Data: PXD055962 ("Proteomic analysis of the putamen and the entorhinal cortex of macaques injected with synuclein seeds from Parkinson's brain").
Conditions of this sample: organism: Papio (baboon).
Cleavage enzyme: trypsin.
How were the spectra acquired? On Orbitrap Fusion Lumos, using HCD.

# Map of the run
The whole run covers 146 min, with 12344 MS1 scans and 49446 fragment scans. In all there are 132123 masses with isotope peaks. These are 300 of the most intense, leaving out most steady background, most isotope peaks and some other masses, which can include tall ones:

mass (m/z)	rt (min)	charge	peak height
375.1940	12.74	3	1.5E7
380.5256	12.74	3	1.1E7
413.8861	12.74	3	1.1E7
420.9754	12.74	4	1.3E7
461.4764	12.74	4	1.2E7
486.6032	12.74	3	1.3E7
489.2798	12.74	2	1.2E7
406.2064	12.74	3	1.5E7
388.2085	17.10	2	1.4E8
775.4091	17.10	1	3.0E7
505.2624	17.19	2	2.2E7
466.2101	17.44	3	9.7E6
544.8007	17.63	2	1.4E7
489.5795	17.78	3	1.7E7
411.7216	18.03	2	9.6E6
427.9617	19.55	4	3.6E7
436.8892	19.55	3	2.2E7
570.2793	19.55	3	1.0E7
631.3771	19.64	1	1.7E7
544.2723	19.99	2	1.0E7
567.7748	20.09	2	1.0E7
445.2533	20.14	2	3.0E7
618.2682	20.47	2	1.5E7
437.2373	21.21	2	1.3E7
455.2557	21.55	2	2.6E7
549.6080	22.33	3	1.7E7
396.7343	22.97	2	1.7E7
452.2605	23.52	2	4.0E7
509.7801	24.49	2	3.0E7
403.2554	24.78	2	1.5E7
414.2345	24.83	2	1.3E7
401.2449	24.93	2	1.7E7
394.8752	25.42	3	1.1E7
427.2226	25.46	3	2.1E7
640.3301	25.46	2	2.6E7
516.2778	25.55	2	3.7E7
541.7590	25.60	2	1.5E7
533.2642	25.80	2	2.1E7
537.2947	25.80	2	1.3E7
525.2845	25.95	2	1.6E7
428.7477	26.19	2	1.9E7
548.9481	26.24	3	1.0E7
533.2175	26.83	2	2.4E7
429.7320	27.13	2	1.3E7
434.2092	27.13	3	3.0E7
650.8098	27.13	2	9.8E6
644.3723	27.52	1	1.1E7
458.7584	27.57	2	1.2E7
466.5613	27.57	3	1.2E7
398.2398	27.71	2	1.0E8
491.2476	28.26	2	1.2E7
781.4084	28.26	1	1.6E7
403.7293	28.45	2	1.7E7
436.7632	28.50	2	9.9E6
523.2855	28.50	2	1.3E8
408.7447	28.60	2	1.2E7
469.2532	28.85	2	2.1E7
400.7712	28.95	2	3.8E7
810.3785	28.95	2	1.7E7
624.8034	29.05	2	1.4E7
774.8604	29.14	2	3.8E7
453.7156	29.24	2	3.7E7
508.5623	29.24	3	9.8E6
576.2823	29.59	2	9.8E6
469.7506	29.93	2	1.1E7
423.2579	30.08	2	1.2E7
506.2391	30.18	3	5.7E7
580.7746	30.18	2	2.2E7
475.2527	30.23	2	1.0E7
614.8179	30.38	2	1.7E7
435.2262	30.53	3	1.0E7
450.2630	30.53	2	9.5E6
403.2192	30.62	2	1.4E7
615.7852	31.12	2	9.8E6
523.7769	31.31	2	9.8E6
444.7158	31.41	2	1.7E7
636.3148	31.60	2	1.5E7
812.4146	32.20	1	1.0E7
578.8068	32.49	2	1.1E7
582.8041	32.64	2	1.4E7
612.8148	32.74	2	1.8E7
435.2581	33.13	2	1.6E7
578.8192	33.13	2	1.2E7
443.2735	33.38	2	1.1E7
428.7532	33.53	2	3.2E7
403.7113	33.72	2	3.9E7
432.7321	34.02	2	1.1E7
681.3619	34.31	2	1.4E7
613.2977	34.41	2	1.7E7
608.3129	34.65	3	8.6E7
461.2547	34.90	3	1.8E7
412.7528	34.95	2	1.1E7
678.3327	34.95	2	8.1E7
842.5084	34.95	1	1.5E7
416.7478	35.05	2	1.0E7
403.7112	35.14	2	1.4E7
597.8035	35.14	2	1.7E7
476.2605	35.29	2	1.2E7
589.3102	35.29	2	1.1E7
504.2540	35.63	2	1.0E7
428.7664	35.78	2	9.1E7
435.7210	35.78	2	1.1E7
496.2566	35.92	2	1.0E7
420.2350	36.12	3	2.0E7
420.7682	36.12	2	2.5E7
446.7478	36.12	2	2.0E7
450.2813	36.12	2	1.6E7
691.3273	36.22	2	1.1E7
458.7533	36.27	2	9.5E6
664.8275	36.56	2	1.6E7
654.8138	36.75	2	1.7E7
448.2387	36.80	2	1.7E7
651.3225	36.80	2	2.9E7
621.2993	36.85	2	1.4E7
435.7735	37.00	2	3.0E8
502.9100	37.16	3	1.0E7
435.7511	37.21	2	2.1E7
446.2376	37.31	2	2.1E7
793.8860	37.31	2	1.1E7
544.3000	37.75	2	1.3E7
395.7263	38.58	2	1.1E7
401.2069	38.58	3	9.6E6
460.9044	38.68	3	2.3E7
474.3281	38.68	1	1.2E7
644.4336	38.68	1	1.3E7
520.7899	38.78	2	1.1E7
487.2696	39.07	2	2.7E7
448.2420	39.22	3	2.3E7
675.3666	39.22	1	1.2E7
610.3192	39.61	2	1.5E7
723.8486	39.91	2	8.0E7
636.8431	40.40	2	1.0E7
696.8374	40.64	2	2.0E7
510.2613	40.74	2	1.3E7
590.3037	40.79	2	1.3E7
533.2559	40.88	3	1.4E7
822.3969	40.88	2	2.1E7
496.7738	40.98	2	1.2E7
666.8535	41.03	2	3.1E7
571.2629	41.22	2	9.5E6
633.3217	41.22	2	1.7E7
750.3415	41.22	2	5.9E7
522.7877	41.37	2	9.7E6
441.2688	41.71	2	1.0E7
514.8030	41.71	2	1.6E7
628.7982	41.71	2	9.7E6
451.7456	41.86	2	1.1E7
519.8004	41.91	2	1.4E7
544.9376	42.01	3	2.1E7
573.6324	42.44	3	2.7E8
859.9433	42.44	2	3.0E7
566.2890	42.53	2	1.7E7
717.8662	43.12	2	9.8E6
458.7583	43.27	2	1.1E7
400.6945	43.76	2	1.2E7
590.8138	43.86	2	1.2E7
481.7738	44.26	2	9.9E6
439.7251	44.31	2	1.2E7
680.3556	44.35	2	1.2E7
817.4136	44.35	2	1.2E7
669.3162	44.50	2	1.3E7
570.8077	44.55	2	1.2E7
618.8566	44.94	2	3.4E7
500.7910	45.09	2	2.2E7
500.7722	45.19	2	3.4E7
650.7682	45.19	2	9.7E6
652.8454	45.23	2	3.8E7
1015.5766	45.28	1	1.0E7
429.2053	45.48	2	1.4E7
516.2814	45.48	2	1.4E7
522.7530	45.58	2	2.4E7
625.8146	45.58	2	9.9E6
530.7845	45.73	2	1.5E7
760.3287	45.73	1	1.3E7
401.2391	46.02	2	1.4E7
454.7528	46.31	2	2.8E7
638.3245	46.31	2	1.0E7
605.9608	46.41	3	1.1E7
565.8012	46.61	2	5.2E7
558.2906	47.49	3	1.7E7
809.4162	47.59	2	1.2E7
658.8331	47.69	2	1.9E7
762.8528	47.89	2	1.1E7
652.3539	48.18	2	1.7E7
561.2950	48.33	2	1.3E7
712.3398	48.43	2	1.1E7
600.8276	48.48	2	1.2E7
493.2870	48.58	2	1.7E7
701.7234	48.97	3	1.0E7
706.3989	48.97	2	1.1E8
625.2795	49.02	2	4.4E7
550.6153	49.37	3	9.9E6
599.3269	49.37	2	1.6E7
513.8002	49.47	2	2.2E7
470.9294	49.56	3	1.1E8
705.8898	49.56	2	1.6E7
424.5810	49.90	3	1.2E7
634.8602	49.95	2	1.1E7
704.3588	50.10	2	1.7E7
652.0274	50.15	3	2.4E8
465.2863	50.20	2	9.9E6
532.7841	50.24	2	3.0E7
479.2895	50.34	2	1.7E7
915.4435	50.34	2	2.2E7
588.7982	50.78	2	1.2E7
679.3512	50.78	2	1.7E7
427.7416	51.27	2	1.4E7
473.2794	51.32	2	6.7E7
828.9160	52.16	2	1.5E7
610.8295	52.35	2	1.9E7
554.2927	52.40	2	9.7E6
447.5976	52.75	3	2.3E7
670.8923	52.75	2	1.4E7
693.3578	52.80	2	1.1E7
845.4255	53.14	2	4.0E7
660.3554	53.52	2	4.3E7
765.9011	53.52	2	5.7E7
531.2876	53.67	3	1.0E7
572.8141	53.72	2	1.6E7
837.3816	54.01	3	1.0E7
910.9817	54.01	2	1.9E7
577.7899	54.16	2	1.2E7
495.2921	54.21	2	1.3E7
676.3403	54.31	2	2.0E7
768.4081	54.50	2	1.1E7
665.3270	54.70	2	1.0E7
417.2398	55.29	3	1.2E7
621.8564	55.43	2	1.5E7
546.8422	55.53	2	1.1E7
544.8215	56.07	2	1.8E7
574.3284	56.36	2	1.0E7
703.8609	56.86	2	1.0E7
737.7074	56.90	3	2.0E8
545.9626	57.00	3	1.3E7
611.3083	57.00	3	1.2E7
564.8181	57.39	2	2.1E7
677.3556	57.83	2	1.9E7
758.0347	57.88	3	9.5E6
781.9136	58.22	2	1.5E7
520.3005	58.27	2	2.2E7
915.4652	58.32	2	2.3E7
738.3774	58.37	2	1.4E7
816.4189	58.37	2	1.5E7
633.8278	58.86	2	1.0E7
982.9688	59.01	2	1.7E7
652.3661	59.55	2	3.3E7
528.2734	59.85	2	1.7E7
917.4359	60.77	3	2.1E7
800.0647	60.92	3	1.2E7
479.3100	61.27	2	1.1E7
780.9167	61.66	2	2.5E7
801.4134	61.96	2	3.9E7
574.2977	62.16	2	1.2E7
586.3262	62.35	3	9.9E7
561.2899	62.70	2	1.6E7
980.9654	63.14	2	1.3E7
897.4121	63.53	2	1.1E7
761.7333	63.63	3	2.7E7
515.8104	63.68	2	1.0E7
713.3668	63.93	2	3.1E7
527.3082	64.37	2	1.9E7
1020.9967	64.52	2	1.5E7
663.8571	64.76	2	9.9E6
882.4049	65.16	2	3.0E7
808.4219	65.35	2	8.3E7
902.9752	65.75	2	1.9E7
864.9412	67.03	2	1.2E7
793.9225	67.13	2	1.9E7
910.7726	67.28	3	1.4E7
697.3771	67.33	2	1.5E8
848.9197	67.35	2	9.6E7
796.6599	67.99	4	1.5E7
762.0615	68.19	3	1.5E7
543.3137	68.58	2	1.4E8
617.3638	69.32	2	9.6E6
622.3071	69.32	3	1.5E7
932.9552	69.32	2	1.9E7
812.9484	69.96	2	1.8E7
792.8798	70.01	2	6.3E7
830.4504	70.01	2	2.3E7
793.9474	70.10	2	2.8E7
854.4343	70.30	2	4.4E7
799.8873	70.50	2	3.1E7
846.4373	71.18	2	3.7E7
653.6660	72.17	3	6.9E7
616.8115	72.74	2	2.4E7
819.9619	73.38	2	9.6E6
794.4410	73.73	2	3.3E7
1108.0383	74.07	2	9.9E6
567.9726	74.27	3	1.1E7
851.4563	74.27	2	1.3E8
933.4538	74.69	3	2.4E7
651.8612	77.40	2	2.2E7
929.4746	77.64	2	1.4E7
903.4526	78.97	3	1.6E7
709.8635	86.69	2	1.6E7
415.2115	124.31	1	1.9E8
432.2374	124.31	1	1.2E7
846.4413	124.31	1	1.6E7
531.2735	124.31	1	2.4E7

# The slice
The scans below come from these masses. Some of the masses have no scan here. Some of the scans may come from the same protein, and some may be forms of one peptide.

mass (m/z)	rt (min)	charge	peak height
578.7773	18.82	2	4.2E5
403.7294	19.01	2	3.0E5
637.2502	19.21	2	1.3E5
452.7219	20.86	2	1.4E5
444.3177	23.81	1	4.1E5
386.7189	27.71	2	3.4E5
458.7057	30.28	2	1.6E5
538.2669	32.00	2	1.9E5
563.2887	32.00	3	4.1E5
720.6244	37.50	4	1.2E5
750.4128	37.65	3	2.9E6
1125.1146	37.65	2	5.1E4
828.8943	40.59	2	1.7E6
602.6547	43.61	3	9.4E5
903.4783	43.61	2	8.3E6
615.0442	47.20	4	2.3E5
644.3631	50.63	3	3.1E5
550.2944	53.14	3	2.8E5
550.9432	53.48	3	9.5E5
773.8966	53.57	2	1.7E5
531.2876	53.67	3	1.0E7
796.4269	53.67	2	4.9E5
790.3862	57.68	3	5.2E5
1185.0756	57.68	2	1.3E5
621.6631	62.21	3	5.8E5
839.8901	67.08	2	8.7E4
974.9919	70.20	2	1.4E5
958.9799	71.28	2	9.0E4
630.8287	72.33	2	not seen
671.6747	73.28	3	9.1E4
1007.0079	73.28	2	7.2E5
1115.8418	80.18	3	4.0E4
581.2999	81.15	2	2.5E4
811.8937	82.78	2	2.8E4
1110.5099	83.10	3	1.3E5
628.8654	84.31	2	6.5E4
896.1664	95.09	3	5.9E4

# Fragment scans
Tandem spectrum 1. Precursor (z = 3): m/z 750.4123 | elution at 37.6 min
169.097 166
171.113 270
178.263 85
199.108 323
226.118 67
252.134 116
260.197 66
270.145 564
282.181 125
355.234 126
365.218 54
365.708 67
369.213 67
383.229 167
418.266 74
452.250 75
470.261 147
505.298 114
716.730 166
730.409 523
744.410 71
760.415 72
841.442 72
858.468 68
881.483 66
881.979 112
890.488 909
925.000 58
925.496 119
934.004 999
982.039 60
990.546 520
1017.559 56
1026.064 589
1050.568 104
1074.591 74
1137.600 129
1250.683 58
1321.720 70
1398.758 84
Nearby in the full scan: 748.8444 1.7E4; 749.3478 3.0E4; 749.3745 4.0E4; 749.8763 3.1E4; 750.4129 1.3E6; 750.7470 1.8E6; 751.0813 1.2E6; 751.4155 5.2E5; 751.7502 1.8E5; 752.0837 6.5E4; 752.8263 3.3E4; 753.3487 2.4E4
Fragment matches: 169.097 int(PA); 171.113 a2; 199.108 b2; 226.118 int(PQ); 252.134 b3-H2O; 260.197 y2; 270.145 b3; 282.181 int(PAL); 355.234 a4; 365.218 b4-H2O; 365.708 y7^2; 369.213 int(PALS); 383.229 b4; 418.266 y4; 452.250 b5-H2O; 470.261 b5; 505.298 y5; 716.730 y20^3; 730.409 y7; 744.410 p-H2O^3; 760.415 b14^2; 841.442 y8-NH3; 858.468 y8; 881.483 y16-H2O^2; 881.979 y16-NH3^2; 890.488 y16^2; 925.000 y17-H2O^2; 925.496 y17-NH3^2; 934.004 y17^2; 982.039 y18-NH3^2; 990.546 y18^2; 1017.559 y19-NH3^2; 1026.064 y19^2; 1074.591 y20^2; 1398.758 y13
Sequences that fit:
#1 TPALSPQRPLTTQQPQSGTLK (prob. 0.99)
Protein: Synapsin-2 (SYN2, A0A096MUZ6, Papio anubis)

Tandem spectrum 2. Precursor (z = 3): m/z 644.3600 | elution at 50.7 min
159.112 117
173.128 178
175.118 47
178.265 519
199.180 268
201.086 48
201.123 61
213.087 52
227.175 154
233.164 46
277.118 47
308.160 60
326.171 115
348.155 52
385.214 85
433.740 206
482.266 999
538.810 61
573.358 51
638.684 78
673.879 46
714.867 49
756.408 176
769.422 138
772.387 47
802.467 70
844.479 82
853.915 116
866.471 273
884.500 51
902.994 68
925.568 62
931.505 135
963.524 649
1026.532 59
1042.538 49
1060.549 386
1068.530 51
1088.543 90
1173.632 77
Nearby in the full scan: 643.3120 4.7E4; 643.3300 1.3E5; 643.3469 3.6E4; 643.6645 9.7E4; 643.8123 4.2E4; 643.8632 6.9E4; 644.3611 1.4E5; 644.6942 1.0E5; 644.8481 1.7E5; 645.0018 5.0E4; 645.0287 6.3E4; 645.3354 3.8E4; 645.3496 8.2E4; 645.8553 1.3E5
Fragment matches: 326.171 b3-NH3; 638.684 p-NH3^3; 673.879 y12^2; 756.408 y7; 844.479 y15^2; 884.500 y8
Sequences that fit:
#1 KDVLETFTIKPC(cam)PAAIK (prob. 0.90)
Protein: Tetraspanin (CD9, A0A2I3N1K6, Papio anubis)
Likely interfering peptide: LLEETQAELLK [z=2] - 227.175 b2; 573.358 y5; 802.467 y7; 931.505 y8; 1060.549 y9; 1173.632 y10

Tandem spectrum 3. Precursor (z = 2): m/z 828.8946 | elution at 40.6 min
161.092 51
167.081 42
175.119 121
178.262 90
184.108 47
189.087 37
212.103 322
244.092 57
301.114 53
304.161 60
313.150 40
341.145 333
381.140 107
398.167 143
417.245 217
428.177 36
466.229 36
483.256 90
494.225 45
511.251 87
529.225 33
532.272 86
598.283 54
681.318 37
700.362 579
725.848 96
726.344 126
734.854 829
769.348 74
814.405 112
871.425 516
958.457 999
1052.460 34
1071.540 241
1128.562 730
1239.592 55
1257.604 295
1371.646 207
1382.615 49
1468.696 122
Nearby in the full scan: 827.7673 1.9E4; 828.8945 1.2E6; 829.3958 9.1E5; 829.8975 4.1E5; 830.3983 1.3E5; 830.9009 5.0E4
Fragment matches: 161.092 a2; 175.119 y1; 184.108 int(PN-CO); 189.087 b2; 212.103 int(PN); 244.092 int(NE); 301.114 int(NEG); 304.161 y2; 341.145 int(PNE); 398.167 int(PNEG); 417.245 y3; 428.177 int(SPNE); 511.251 int(PNEGL); 529.225 b5; 532.272 y4; 598.283 int(PNEGLS); 681.318 b7-H2O; 700.362 y6; 725.848 y14-H2O^2; 726.344 y14-NH3^2; 734.854 y14^2; 814.405 y7; 871.425 y8; 958.457 y9; 1071.540 y10; 1128.562 y11; 1239.592 y12-H2O; 1257.604 y12; 1371.646 y13; 1468.696 y14
Sequences that fit:
#1 TSPNEGLSGNPADLER (prob. 0.99)
Protein: Calcium-transporting ATPase (ATP2B1, A0A096MLH9, Papio anubis)

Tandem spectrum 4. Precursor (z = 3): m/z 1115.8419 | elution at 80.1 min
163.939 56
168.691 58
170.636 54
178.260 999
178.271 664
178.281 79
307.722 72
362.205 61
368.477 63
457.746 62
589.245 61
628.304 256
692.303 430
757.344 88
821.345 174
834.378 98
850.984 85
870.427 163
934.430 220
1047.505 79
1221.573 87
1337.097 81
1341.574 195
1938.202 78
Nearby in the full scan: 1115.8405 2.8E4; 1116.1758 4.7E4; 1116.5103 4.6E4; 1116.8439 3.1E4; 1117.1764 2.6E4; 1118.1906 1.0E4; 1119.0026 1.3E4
Fragment matches: 628.304 y6-CH4SO; 692.303 y6; 757.344 y7-CH4SO; 821.345 y7; 870.427 y8-CH4SO; 934.430 y8; 1047.505 y9; 1221.573 y11; 1341.574 b11
Sequences that fit:
#1 KTQQFFDEMADPDLLEESSSLLEPSEM(ox)GR (prob. 0.60)
#2 something unlisted (prob. 0.40)
Protein: V-type proton ATPase subunit a (ATP6V0A1, A0A096P5T1, Papio anubis), if the peptide is right

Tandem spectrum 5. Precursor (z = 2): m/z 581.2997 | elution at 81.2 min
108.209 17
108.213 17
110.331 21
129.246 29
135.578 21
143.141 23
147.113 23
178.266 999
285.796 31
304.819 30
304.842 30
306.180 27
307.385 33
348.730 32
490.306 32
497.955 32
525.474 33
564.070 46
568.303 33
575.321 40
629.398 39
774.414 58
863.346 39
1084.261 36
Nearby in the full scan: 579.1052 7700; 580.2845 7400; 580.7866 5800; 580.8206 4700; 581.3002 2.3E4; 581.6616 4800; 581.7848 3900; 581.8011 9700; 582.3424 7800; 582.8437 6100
Fragment matches: 147.113 y1; 575.321 y4; 774.414 y6
Sequences that fit:
#1 (pyro)-QYLAQWLEK (prob. 0.70)
#2 something unlisted (prob. 0.30)
Protein: Signal transducer and activator of transcription (STAT1, A0A096MQY8, Papio anubis), if the peptide is right

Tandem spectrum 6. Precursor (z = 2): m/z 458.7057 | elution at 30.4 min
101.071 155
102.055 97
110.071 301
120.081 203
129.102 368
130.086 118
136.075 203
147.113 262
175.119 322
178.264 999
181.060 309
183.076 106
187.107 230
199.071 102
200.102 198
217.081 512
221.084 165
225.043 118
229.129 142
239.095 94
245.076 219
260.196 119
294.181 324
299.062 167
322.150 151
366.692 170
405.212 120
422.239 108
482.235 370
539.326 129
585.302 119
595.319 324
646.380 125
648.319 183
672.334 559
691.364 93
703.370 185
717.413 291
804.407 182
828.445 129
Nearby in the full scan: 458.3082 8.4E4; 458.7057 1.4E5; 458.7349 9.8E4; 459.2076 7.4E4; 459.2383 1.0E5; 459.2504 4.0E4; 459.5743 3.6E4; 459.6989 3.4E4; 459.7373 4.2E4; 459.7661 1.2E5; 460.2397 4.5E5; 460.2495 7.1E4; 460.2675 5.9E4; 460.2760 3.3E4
Fragment matches: 101.071 imm Q; 102.055 imm E; 120.081 imm F; 129.102 y1-H2O; 130.086 y1-NH3; 136.075 imm Y; 147.113 y1; 217.081 a2; 245.076 b2; 294.181 y2; 405.212 y3-NH3; 422.239 y3; 585.302 y4; 672.334 y5
Sequences that fit:
#1 DESYQFK (prob. 0.99)
Protein: Protein rogdi homolog (ROGDI, A0A096NLH2, Papio anubis)

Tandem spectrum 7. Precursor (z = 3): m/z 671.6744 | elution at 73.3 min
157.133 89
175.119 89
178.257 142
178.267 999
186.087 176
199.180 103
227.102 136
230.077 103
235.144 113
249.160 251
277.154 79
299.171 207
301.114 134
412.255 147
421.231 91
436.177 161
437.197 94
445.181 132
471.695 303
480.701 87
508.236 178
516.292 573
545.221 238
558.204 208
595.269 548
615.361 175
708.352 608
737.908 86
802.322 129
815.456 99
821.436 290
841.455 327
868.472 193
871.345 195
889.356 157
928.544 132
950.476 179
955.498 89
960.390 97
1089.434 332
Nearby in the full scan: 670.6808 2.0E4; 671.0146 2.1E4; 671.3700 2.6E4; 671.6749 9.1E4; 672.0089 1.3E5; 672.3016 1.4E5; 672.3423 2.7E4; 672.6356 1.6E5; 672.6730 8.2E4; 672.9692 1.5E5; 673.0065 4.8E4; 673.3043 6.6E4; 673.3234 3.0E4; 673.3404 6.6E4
Fragment matches: 175.119 y1; 186.087 b2; 299.171 b3; 301.114 int(GEN); 412.255 b4; 421.231 y7^2; 516.292 y4; 615.361 y5; 841.455 y7; 955.498 y8
Sequences that fit:
#1 ANILIMDTGENPEVPFPR (prob. 0.90)
Protein: V-type proton ATPase subunit a (ATP6V0A1, A0A096P5T1, Papio anubis)

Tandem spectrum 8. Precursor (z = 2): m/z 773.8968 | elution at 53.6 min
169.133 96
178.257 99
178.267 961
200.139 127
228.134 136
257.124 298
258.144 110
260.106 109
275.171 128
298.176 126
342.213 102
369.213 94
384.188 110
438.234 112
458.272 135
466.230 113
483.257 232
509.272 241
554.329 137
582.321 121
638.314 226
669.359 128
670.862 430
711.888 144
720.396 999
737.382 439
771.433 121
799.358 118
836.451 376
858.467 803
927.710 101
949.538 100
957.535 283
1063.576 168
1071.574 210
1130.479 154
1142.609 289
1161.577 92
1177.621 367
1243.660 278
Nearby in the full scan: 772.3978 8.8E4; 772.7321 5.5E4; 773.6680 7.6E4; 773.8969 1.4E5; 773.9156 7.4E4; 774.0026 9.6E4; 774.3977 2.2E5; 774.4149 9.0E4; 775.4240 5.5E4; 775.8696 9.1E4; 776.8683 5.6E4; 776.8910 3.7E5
Fragment matches: none made
Sequences that fit: unassigned

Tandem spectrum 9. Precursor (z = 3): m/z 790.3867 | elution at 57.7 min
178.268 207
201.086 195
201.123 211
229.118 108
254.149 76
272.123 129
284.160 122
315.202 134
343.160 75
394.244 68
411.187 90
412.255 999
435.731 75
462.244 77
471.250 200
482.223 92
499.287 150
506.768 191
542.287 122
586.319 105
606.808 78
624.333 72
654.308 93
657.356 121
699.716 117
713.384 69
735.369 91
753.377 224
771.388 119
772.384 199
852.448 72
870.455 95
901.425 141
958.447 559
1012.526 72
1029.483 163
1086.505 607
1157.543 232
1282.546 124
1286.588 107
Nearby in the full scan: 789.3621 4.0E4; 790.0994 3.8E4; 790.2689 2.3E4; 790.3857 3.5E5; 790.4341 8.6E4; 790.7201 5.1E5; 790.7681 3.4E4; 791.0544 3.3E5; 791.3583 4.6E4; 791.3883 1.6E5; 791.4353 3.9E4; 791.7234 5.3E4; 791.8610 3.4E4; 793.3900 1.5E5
Fragment matches: 201.086 int(AE); 201.123 a2; 229.118 b2; 272.123 int(AEA); 315.202 y3; 343.160 int(AEAA); 394.244 y4-H2O; 411.187 b4-H2O; 412.255 y4; 482.223 b5-H2O; 499.287 y5; 586.319 y6; 654.308 b7-H2O; 657.356 y7; 753.377 b8-H2O; 771.388 b8; 772.384 y8; 852.448 b9-H2O; 870.455 b9; 901.425 y9; 958.447 y10; 1012.526 b11; 1029.483 y11; 1086.505 y12; 1157.543 y13; 1286.588 y14
Sequences that fit:
#1 EVAEAATVVAAAEAGAGEDASSPPAK (prob. 0.99)
Protein: Synaptic vesicle membrane protein VAT-1 homolog (VAT1, A0A096P5X1, Papio anubis)

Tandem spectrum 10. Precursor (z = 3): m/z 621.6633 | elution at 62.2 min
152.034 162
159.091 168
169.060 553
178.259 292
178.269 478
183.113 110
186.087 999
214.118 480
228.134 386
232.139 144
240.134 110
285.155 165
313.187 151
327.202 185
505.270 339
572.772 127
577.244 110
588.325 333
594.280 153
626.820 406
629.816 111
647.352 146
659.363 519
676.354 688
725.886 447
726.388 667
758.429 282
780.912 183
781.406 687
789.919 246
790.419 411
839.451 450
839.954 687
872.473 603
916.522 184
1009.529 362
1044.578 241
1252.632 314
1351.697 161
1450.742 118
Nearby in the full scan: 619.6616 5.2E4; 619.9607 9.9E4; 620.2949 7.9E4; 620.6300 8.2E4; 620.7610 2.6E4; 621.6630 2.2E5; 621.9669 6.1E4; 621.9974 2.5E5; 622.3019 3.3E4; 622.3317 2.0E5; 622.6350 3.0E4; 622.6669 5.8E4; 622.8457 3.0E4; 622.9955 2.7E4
Fragment matches: 159.091 imm W; 169.060 b2-NH3; 186.087 b2; 214.118 int(NV); 228.134 int(QV); 232.139 y2; 285.155 b3; 327.202 int(VQV); 505.270 y9^2; 588.325 y5; 626.820 y11^2; 629.816 b12-NH3^2; 659.363 y6; 676.354 y12^2; 725.886 y13^2; 726.388 y13^2+i; 758.429 y7; 781.406 y14-NH3^2; 789.919 y14^2; 790.419 y14^2+i; 839.451 y15^2; 839.954 y15^2+i; 872.473 y8; 1009.529 y9; 1252.632 y11; 1351.697 y12
Sequences that fit:
#1 GQVQVVGWHNVAGWLGR (prob. 0.99)
Protein: ATP-dependent 6-phosphofructokinase (PFKL, A0A096NIG0, Papio anubis)

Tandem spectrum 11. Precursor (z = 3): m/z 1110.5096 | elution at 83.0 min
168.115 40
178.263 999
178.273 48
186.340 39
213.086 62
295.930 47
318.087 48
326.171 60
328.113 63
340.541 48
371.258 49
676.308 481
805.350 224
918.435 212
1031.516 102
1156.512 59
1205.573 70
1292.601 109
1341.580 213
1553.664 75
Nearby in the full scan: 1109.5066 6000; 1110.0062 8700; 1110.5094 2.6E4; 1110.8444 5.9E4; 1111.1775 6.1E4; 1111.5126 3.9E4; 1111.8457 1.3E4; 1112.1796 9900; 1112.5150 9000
Fragment matches: 213.086 int(DP); 326.171 int(PDL); 328.113 int(DPD); 676.308 y6; 805.350 y7; 918.435 y8; 1031.516 y9; 1205.573 y11; 1292.601 y12; 1341.580 b11; 1553.664 b13
Sequences that fit:
#1 KTQQFFDEMADPDLLEESSSLLEPSEMGR (prob. 0.90)
Protein: V-type proton ATPase subunit a (ATP6V0A1, A0A096P5T1, Papio anubis)

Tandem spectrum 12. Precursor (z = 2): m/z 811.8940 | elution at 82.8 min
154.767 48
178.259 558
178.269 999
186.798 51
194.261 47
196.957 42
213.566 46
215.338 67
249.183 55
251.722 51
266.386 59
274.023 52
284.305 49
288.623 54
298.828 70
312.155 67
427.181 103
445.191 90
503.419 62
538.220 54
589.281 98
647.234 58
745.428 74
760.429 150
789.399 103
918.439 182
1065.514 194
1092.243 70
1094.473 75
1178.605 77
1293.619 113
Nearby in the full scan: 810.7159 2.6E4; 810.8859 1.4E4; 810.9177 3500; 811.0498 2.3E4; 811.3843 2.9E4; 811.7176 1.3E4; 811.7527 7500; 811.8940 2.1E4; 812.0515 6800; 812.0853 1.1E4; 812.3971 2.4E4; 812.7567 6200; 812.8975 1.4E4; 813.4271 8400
Fragment matches: 312.155 b3-H2O; 427.181 b4-H2O; 445.191 b4; 589.281 y4; 789.399 y6; 918.439 y7; 1065.514 y8; 1178.605 y9; 1293.619 y10
Sequences that fit:
#1 ESLDLFESIWNNR (prob. 0.99)
Protein: Guanine nucleotide-binding protein G(olf) subunit alpha (GNAL, A0A8I5R0H1, Papio anubis)

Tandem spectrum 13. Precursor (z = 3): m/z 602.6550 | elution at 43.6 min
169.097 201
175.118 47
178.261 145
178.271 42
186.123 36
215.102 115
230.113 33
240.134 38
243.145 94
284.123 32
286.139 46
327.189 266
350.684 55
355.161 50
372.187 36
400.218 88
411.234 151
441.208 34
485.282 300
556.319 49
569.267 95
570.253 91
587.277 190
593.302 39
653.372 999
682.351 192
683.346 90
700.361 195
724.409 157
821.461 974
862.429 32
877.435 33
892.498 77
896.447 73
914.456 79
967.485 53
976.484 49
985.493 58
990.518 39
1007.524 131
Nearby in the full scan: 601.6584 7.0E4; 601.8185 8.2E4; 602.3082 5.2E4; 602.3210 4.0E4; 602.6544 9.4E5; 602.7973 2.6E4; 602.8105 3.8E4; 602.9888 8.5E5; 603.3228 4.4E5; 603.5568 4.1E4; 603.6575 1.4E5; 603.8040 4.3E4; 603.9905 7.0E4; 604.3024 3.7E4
Fragment matches: 169.097 int(AP); 175.118 y1; 215.102 int(VD); 230.113 b2; 240.134 int(APA); 243.145 y5^2; 284.123 b3-NH3; 286.139 int(VDA); 327.189 y7^2; 355.161 b4-NH3; 372.187 b4; 411.234 y9^2; 441.208 b5-H2O; 485.282 y5; 556.319 y6; 569.267 b7-H2O; 570.253 b7-NH3; 587.277 b7; 653.372 y7; 682.351 b8-H2O; 700.361 b8; 724.409 y8; 821.461 y9; 892.498 y10; 896.447 b10-H2O; 914.456 b10; 967.485 b11-H2O; 985.493 b11; 1007.524 y11
Sequences that fit:
#1 QTAASAGLVDAPAPAPAAAR (prob. 0.99)
Protein: Synapsin-2 (SYN2, A0A096MUZ6, Papio anubis)

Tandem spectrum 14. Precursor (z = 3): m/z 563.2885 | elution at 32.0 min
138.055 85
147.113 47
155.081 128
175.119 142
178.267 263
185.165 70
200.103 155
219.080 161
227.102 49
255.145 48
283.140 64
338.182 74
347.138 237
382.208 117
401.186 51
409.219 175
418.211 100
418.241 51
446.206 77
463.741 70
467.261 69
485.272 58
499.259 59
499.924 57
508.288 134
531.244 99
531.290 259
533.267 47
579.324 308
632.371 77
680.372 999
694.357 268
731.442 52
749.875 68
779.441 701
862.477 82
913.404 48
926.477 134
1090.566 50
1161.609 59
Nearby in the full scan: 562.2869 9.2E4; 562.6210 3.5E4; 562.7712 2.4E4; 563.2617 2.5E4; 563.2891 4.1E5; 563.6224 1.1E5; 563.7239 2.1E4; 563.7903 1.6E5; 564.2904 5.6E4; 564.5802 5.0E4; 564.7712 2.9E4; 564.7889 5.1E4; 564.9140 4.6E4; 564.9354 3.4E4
Fragment matches: 155.081 b2-H2O; 175.119 y1; 283.140 b3-H2O; 632.371 y5; 694.357 y12^2; 731.442 y6; 749.875 y13-NH3^2; 1090.566 y9; 1161.609 y10
Sequences that fit:
#1 ATQPEATEEVTDLKR (prob. 0.90)
Protein: Shootin-1 (SHTN1, A0A096NTV1, Papio anubis)

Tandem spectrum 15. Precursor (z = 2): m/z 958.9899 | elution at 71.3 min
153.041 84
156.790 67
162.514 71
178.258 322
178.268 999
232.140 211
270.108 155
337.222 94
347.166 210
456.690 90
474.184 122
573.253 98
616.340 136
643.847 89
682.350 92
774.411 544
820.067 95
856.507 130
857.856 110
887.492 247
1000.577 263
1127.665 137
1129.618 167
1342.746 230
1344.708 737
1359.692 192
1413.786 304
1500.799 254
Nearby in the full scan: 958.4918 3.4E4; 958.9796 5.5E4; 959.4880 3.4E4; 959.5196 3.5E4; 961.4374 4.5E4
Fragment matches: none made
Sequences that fit: unassigned
A peptide near this m/z would explain some peaks: DTAEGVSQELISAGLVDGR [z=2] - 232.140 y2; 347.166 y3; 474.184 b5; 573.253 b6; 616.340 y6; 774.411 y8; 887.492 y9; 1000.577 y10; 1129.618 y11; 1344.708 y13; 1500.799 y15

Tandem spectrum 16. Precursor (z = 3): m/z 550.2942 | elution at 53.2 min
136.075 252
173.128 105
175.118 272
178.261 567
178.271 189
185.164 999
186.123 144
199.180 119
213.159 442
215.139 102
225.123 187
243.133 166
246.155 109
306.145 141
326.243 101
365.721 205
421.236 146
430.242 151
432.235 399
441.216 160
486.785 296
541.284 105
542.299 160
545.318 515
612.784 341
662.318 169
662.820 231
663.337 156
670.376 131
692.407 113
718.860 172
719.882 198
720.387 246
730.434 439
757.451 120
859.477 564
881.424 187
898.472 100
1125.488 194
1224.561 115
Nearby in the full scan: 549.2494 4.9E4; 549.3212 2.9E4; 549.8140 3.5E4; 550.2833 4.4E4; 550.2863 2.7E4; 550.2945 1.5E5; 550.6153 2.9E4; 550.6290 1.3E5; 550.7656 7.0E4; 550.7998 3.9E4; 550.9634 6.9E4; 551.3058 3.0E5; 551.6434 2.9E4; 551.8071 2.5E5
Fragment matches: 185.164 a2; 186.123 y1-H2O; 213.159 b2; 326.243 b3; 441.216 y7^2; 612.784 y10^2; 662.318 y11^2; 662.820 y11^2+i; 718.860 y12^2; 881.424 y7; 1125.488 y9; 1224.561 y10
Sequences that fit:
#1 VLLVVDEPHADWAK(cam) (prob. 0.20)
#2 VLLVVDEPH(cam)ADWAK (prob. 0.15)
#3 something unlisted (prob. 0.65)
Same sequence; the site is what is uncertain.
Protein: Synapsin-2 (SYN2, A0A096MUZ6, Papio anubis), if the peptide is right

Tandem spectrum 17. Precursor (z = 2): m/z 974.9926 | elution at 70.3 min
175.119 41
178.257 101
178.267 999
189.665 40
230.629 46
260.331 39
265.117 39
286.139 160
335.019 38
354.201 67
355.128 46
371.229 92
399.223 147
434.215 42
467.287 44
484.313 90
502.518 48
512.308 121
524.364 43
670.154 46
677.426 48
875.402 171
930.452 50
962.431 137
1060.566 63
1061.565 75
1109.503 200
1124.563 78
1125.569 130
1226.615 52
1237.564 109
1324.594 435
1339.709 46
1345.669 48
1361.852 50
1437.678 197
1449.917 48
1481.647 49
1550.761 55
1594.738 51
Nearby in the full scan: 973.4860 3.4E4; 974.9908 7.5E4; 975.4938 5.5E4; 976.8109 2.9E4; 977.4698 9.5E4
Fragment matches: 175.119 y1; 286.139 b3; 371.229 a4; 399.223 b4; 434.215 y3; 484.313 a5; 512.308 b5; 875.402 y8; 962.431 y9; 1109.503 y10; 1237.564 y11; 1324.594 y12; 1437.678 y13; 1550.761 y14
Sequences that fit:
#1 LGDLLISQFSGPSAEQMR (prob. 0.99)
Protein: Rho guanine nucleotide exchange factor 2 (ARHGEF2, A0A2I3MNQ9, Papio anubis)

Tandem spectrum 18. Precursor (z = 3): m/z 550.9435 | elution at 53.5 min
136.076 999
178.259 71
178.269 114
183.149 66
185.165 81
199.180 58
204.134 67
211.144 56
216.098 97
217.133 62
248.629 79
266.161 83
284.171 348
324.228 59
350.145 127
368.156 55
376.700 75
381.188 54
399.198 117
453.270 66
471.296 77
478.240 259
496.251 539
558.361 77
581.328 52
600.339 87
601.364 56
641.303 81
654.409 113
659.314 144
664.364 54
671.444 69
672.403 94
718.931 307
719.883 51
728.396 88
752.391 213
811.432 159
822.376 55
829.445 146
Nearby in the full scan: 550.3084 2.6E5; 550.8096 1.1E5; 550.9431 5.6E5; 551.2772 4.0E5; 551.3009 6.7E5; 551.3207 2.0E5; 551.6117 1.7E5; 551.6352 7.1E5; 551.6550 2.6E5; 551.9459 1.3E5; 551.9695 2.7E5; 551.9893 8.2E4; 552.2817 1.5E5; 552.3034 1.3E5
Fragment matches: 136.076 imm Y; 183.149 int(PL-CO); 211.144 int(PL); 217.133 a2; 248.629 y4^2; 266.161 y2-H2O; 284.171 y2; 324.228 int(PLI); 350.145 int(PN(deam)H); 381.188 y3-H2O; 399.198 y3; 453.270 int(PLIE); 471.296 b4; 478.240 y4-H2O; 496.251 y4; 581.328 int(PLIEQ); 600.339 b5; 659.314 y5; 728.396 b6; 811.432 b7-H2O; 822.376 y6; 829.445 b7
Sequences that fit:
#1 FPLIEQTYYPN(deam)HK (prob. 0.95)
Protein: Synapsin-2 (SYN2, A0A096MUZ6, Papio anubis)

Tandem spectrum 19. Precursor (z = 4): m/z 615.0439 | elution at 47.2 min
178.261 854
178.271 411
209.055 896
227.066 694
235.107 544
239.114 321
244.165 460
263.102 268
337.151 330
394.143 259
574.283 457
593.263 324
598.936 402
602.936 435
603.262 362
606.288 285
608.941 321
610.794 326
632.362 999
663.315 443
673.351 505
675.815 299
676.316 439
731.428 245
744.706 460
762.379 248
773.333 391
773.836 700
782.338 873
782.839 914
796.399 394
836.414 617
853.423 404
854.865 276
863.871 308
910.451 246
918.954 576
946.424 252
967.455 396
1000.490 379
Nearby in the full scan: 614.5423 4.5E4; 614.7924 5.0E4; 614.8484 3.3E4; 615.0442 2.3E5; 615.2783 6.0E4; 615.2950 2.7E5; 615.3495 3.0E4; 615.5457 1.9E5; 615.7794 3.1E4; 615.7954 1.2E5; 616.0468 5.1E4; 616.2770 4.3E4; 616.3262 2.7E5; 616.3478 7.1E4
Fragment matches: 209.055 b2-H2O; 227.066 b2; 610.794 p-NH3^4; 632.362 y5; 731.428 y6; 773.333 b14-H2O^2; 773.836 b14-H2O^2+i; 782.338 b14^2; 782.839 b14^2+i; 854.865 b15-H2O^2; 863.871 b15^2; 918.954 y15^2; 946.424 b9
Sequences that fit:
#1 EN(-nh3)GVTHPIDYHTTDYVDEIKK (prob. 0.40)
#2 something unlisted (prob. 0.60)
Protein: Synaptic vesicle membrane protein VAT-1 homolog (VAT1, A0A096P5X1, Papio anubis), if the peptide is right

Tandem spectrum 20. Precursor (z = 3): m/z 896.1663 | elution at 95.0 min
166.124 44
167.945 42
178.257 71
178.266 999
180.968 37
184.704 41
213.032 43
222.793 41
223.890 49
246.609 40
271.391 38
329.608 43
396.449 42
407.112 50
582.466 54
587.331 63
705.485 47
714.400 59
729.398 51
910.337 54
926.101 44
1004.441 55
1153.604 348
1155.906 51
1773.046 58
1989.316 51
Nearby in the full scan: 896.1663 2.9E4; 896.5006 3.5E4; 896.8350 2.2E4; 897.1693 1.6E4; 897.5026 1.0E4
Fragment matches: 587.331 y7; 714.400 b7; 729.398 y9; 1153.604 y14
Sequences that fit:
#1 ETSLLAVPGALSPLAIPNAAAAAAAAAAGR (prob. 0.60)
#2 something unlisted (prob. 0.40)
Protein: Polypyrimidine tract-binding protein 2 (PTBP2, A0A2I3LK42, Papio anubis), if the peptide is right

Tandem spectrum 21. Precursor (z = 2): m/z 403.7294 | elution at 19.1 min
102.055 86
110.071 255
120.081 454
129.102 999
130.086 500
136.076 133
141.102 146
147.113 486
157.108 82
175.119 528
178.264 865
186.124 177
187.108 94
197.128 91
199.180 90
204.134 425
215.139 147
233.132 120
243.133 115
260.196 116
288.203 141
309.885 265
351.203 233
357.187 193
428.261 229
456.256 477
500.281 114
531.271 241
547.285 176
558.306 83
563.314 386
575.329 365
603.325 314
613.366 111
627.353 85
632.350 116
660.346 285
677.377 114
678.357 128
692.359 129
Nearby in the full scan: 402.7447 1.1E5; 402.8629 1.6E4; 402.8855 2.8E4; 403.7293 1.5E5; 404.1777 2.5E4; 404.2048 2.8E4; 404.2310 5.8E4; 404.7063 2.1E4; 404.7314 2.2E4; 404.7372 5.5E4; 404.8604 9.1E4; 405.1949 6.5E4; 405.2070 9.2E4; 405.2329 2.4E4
Fragment matches: 102.055 imm E; 120.081 imm F; 129.102 y1-H2O; 130.086 y1-NH3; 147.113 y1; 186.124 y2-H2O; 187.108 y2-NH3; 204.134 y2; 351.203 y3; 357.187 b3; 428.261 a4; 456.256 b4; 575.329 a5; 603.325 b5; 632.350 a6; 660.346 b6
Sequences that fit:
#1 REAVFGK (prob. 0.65)
#2 something unlisted (prob. 0.35)
Protein: Calcium-transporting ATPase (ATP2B1, A0A096MLH9, Papio anubis), if the peptide is right

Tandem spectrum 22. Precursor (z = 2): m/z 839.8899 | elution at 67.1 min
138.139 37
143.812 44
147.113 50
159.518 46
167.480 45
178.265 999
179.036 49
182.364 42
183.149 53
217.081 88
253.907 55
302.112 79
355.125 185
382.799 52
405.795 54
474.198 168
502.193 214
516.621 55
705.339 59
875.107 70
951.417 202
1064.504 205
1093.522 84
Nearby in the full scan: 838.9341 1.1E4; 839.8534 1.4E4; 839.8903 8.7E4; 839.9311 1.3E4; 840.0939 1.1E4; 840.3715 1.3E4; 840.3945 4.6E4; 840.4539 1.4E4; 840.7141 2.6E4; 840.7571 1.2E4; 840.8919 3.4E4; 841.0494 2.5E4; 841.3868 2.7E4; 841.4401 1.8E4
Fragment matches: 147.113 y1; 355.125 b3; 474.198 a4; 502.193 b4; 951.417 y9; 1064.504 y10
Sequences that fit:
#1 (pyro)-QENFILGSC(cam)GTDQVK (prob. 0.90)
Protein: Protein rogdi homolog (ROGDI, A0A096NLH2, Papio anubis)

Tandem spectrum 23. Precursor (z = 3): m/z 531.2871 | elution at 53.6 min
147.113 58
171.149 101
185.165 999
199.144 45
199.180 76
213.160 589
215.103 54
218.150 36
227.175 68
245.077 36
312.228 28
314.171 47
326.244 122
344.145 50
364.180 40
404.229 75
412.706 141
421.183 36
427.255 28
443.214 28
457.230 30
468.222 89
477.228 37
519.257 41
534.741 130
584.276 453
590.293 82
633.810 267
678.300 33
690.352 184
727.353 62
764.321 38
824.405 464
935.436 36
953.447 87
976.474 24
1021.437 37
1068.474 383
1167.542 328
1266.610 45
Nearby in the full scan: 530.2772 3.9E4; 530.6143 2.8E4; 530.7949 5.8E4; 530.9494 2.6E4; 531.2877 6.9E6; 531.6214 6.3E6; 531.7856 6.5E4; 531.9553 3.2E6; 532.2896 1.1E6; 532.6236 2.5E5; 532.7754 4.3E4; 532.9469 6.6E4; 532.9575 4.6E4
Fragment matches: 147.113 y1; 171.149 int(VV-CO); 185.165 a2; 199.144 int(VV); 199.180 int(LL-CO); 213.160 b2; 215.103 int(VD); 218.150 y2; 227.175 int(LL); 245.077 int(DE); 312.228 int(LVV); 314.171 int(VVD); 326.244 b3; 344.145 int(VDE); 364.180 y6^2; 404.229 y3; 412.706 y7^2; 421.183 int(PHAD); 427.255 int(LVVD); 443.214 int(VVDE); 468.222 y8-H2O^2; 477.228 y8^2; 519.257 y4; 534.741 y9^2; 584.276 y10^2; 590.293 y5; 633.810 y11^2; 678.300 int(PHADWA); 690.352 y12^2; 727.353 y6; 824.405 y7; 935.436 y8-H2O; 953.447 y8; 1068.474 y9; 1167.542 y10; 1266.610 y11
Sequences that fit:
#1 VLLVVDEPHADWAK (prob. 0.99)
Protein: Synapsin-2 (SYN2, A0A096MUZ6, Papio anubis)

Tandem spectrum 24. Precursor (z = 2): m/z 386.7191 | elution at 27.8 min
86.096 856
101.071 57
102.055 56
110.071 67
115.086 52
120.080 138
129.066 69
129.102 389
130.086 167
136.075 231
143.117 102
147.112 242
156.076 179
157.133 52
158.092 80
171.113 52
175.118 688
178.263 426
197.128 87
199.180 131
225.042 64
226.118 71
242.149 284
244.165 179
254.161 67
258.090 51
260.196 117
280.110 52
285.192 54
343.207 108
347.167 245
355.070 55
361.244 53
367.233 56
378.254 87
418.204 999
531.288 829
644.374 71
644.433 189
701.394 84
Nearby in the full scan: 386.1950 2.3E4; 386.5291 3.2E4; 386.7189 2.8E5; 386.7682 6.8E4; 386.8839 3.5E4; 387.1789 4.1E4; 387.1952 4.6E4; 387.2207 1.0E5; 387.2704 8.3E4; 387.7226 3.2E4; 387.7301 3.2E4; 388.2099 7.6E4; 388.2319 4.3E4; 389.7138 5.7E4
Fragment matches: 86.096 imm L/I; 101.071 a2; 129.066 b2; 143.117 int(GL-CO); 158.092 y1-NH3; 171.113 int(GL); 175.118 y1; 242.149 b3; 347.167 y3; 418.204 y4; 531.288 y5; 644.374 y6; 701.394 y7
Sequences that fit:
#1 AGLLAGDR (prob. 0.99)
Protein: Na(+)/H(+) exchange regulatory cofactor NHE-RF (NHERF1, A0A096NSQ7, Papio anubis)

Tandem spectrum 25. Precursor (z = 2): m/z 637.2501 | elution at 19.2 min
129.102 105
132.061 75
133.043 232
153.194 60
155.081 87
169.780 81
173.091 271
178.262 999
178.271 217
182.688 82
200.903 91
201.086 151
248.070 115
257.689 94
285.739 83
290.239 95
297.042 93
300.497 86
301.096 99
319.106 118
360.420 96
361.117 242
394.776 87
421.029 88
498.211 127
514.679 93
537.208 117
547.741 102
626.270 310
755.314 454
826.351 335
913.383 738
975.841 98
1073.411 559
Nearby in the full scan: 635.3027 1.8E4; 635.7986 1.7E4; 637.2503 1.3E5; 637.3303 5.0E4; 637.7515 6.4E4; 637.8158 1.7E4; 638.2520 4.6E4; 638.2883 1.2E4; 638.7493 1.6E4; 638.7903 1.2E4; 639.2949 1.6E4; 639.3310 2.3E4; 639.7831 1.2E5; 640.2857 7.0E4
Fragment matches: 133.043 imm C(cam); 173.091 a2; 201.086 b2; 248.070 int(C(cam)S); 301.096 int(C(cam)SA-H2O); 319.106 int(C(cam)SA); 361.117 b3; 498.211 y3; 537.208 y8^2; 626.270 y4; 755.314 y5; 826.351 y6; 913.383 y7; 1073.411 y8
Sequences that fit:
#1 AEC(cam)SAEQC(cam)YR (prob. 0.99)
Protein: Malic enzyme (ME1, A0A096NUI3, Papio anubis)

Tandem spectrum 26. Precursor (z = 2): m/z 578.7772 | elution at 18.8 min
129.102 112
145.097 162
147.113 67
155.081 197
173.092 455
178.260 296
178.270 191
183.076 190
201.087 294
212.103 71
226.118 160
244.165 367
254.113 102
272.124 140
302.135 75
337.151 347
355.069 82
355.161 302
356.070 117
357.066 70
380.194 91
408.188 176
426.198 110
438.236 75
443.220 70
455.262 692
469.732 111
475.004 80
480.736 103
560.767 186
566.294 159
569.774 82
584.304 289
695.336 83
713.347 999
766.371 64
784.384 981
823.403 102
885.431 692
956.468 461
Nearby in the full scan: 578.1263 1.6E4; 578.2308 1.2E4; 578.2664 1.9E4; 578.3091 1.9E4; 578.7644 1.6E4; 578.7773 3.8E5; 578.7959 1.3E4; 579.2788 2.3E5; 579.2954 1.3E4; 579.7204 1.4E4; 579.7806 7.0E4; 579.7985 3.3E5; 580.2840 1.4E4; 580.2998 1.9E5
Fragment matches: 129.102 y1-H2O; 147.113 y1; 173.092 a2; 183.076 b2-H2O; 201.087 b2; 212.103 int(PN); 244.165 y2; 254.113 b3-H2O; 272.124 b3; 302.135 int(TAE); 355.161 b4-H2O; 426.198 b5-H2O; 438.236 y4-NH3; 443.220 y8^2; 455.262 y4; 469.732 y9-H2O^2; 566.294 y5-H2O; 569.774 p-H2O^2; 584.304 y5; 695.336 y6-H2O; 713.347 y6; 766.371 y7-H2O; 784.384 y7; 885.431 y8; 956.468 y9
Sequences that fit:
#1 EAATAEEPNPK (prob. 0.99)
Protein: Nucleosome assembly protein 1 like 4 (NAP1L4, A0A8I5NST3, Papio anubis)

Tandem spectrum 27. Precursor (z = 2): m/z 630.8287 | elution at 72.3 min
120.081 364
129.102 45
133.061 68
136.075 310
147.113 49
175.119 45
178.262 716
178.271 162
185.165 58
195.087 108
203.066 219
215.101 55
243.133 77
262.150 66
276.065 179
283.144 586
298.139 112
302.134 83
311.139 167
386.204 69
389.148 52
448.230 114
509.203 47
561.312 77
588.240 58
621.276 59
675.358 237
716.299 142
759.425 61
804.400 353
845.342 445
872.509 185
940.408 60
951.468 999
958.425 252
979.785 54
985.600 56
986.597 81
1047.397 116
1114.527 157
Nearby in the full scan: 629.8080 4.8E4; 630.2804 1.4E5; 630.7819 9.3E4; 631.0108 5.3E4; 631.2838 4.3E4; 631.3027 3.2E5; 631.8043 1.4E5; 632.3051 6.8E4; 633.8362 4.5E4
Fragment matches: 129.102 y1-H2O; 147.113 y1; 276.065 b2; 386.204 y3-H2O; 389.148 b3; 759.425 y6; 872.509 y7; 985.600 y8
Sequences that fit:
#1 DC(cam)LLELIEQK (prob. 0.90)
Protein: Queuosine 5'-phosphate N-glycosylase/hydrolase (QNG1, A0A096P1W0, Papio anubis)
Likely interfering peptide: FYFENLWSR [z=2] - 175.119 y1; 262.150 y2; 311.139 b2; 448.230 y3; 561.312 y4; 675.358 y5; 804.400 y6; 951.468 y7; 1114.527 y8

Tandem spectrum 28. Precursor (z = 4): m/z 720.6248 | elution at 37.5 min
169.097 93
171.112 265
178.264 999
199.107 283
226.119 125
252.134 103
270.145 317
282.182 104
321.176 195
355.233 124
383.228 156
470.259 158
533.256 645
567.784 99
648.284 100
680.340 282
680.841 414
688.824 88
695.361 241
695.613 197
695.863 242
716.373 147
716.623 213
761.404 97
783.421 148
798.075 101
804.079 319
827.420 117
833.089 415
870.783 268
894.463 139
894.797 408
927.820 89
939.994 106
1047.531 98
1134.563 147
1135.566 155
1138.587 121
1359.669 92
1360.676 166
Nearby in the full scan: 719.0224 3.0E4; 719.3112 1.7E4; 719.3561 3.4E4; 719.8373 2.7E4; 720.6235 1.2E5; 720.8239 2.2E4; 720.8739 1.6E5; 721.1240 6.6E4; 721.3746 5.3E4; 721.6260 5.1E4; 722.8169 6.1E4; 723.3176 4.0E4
Fragment matches: 169.097 int(PA); 171.112 a2; 199.107 b2; 226.119 int(PQ); 252.134 b3-H2O; 270.145 b3; 282.182 int(PAL); 321.176 y3; 355.233 a4; 383.228 b4; 470.259 b5; 533.256 y5; 567.784 y11^2; 648.284 y6; 680.340 y13^2; 680.841 y13^2+i; 695.361 y26^4; 695.613 y26^4+i; 695.863 y26^4+2i; 716.373 p-NH3^4; 716.623 p-NH3^4+i; 804.079 y22^3; 833.089 y23^3; 870.783 y24^3; 894.463 y25^3; 894.797 y25^3+i; 1047.531 y10; 1134.563 y11; 1135.566 y11+i; 1359.669 y13
Sequences that fit:
#1 TPALSPQRPLTTQ(deam)QPQSGTLKDPDSSK (prob. 0.20)
#2 TPALSPQRPLTTQQ(deam)PQSGTLKDPDSSK (prob. 0.20)
#3 TPALSPQ(deam)RPLTTQQPQSGTLKDPDSSK (prob. 0.20)
#4 TPALSPQRPLTTQQPQSGTLKDPDSSK via the M+1 peak (prob. 0.15)
#5 something unlisted (prob. 0.25)
Protein: Synapsin-2 (SYN2, A0A096MUZ6, Papio anubis), if the peptide is right

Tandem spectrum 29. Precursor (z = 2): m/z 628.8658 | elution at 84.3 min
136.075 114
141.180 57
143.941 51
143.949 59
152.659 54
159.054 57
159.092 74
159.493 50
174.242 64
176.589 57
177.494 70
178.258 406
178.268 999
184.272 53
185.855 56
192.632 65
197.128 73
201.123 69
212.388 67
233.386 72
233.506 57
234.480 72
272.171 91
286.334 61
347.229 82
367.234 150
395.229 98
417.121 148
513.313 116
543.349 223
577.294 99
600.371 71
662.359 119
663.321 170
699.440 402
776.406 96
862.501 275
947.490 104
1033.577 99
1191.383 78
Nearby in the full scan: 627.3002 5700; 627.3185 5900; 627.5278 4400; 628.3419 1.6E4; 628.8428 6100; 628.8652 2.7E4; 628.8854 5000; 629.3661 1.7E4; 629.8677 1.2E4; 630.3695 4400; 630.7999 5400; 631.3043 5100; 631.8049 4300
Fragment matches: 136.075 imm Y; 347.229 y3; 367.234 a4; 395.229 b4; 543.349 y5; 699.440 y7; 862.501 y8
Sequences that fit:
#1 (pyro)-QGLLYGVPVSLK (prob. 0.90)
Protein: Fatty-acid amide hydrolase 1 (FAAH, A0A096NXR0, Papio anubis)

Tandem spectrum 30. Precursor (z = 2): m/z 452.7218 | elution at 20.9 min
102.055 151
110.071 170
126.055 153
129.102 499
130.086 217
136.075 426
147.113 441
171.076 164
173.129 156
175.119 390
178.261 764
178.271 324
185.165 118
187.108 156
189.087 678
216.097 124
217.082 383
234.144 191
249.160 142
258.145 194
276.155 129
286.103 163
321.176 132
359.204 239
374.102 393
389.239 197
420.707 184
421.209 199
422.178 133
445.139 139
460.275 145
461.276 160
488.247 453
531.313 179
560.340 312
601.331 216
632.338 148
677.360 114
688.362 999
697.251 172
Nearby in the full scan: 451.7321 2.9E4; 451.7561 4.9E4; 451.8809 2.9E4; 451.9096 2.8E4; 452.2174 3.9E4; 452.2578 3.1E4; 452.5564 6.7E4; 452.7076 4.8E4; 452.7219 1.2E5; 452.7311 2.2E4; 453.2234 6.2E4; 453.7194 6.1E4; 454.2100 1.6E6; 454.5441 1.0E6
Fragment matches: 102.055 imm E; 175.119 y1; 189.087 a2; 217.082 b2; 286.103 b3-H2O; 359.204 y3; 488.247 y4; 601.331 y5; 688.362 y6
Sequences that fit:
#1 SESLESPR (prob. 0.99)
Protein: Rho guanine nucleotide exchange factor 2 (ARHGEF2, A0A2I3MNQ9, Papio anubis)

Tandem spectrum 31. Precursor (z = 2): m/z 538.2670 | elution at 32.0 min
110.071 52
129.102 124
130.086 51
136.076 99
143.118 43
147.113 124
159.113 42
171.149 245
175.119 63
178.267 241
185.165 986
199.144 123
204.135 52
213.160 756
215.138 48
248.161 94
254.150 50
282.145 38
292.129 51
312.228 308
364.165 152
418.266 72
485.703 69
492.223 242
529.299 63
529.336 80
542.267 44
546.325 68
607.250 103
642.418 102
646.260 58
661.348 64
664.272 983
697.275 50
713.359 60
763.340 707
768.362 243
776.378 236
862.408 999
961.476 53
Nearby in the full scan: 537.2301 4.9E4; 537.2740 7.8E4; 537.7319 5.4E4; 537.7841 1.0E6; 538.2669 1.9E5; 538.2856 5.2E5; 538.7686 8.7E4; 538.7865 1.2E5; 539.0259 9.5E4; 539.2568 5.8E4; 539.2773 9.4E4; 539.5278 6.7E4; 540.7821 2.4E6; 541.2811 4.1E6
Fragment matches: 129.102 y1-H2O; 130.086 y1-NH3; 147.113 y1; 248.161 y2; 282.145 b3-H2O; 418.266 y4; 529.299 y5-NH3; 546.325 y5; 661.348 y6; 697.275 b7-H2O; 776.378 y7
Sequences that fit:
#1 EGLDDQGLTK (prob. 0.90)
Protein: Polypyrimidine tract-binding protein 2 (PTBP2, A0A2I3LK42, Papio anubis)
Likely interfering peptide: LVVVGDGAC(cam)GK [z=2] - 204.135 y2; 213.160 b2; 312.228 b3; 364.165 y3; 492.223 y5; 607.250 y6; 664.272 y7; 763.340 y8; 862.408 y9; 961.476 y10

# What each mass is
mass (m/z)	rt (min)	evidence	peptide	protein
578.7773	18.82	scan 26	EAATAEEPNPK	NAP1L4
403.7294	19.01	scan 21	REAVFGK (uncertain)	ATP2B1, if the peptide is right
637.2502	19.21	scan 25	AEC(cam)SAEQC(cam)YR	ME1
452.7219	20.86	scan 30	SESLESPR	ARHGEF2
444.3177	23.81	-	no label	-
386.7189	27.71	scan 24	AGLLAGDR	NHERF1
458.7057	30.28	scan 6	DESYQFK	ROGDI
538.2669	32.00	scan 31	EGLDDQGLTK	PTBP2
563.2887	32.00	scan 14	ATQPEATEEVTDLKR	SHTN1
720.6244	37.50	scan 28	TPALSPQRPLTTQ(deam)QPQSGTLKDPDSSK (only a guess)	SYN2, if the peptide is right
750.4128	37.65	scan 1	TPALSPQRPLTTQQPQSGTLK	SYN2
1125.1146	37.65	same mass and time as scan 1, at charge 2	TPALSPQRPLTTQQPQSGTLK	SYN2
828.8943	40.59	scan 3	TSPNEGLSGNPADLER	ATP2B1
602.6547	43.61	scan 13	QTAASAGLVDAPAPAPAAAR	SYN2
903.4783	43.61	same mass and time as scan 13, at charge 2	QTAASAGLVDAPAPAPAAAR	SYN2
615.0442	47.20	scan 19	EN(-nh3)GVTHPIDYHTTDYVDEIKK (only a guess)	VAT1, if the peptide is right
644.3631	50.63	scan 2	KDVLETFTIKPC(cam)PAAIK	CD9
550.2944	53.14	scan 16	VLLVVDEPHADWAK(cam) (only a guess)	SYN2, if the peptide is right
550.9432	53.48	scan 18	FPLIEQTYYPN(deam)HK	SYN2
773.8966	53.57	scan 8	no label	-
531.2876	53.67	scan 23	VLLVVDEPHADWAK	SYN2
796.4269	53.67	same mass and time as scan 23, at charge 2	VLLVVDEPHADWAK	SYN2
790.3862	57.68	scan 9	EVAEAATVVAAAEAGAGEDASSPPAK	VAT1
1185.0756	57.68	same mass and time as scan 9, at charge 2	EVAEAATVVAAAEAGAGEDASSPPAK	VAT1
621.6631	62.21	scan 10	GQVQVVGWHNVAGWLGR	PFKL
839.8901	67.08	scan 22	(pyro)-QENFILGSC(cam)GTDQVK	ROGDI
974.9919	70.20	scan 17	LGDLLISQFSGPSAEQMR	ARHGEF2
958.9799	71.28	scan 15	no label	-
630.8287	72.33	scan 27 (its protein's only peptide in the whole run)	DC(cam)LLELIEQK	QNG1 (rests on one peptide)
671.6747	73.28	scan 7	ANILIMDTGENPEVPFPR	ATP6V0A1
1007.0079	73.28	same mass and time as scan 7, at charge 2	ANILIMDTGENPEVPFPR	ATP6V0A1
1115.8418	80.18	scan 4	KTQQFFDEMADPDLLEESSSLLEPSEM(ox)GR (uncertain)	ATP6V0A1, if the peptide is right
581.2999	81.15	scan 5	(pyro)-QYLAQWLEK (uncertain)	STAT1, if the peptide is right
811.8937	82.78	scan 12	ESLDLFESIWNNR	GNAL
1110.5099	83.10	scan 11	KTQQFFDEMADPDLLEESSSLLEPSEMGR	ATP6V0A1
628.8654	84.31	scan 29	(pyro)-QGLLYGVPVSLK	FAAH
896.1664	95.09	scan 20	ETSLLAVPGALSPLAIPNAAAAAAAAAAGR (uncertain)	PTBP2, if the peptide is right

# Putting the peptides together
- Scans 1, 13, 18 and 23: 4 peptides of Synapsin-2 (SYN2, A0A096MUZ6, Papio anubis). These scans cover residues 94-113, 117-130, 246-258 and 423-443 of its 584 residues. Scans 16 and 28 may belong here too.
- Scans 6 and 22: 2 peptides of Protein rogdi homolog (ROGDI, A0A096NLH2, Papio anubis). These scans cover residues 294-308 and 367-373 of its 523 residues.
- Scans 7 and 11: 2 peptides of V-type proton ATPase subunit a (ATP6V0A1, A0A096P5T1, Papio anubis). These scans cover residues 75-92 and 134-162 of its 837 residues. Scan 4 may belong here too.
- Scans 17 and 30: 2 peptides of Rho guanine nucleotide exchange factor 2 (ARHGEF2, A0A2I3MNQ9, Papio anubis). These scans cover residues 381-398 and 706-713 of its 1049 residues.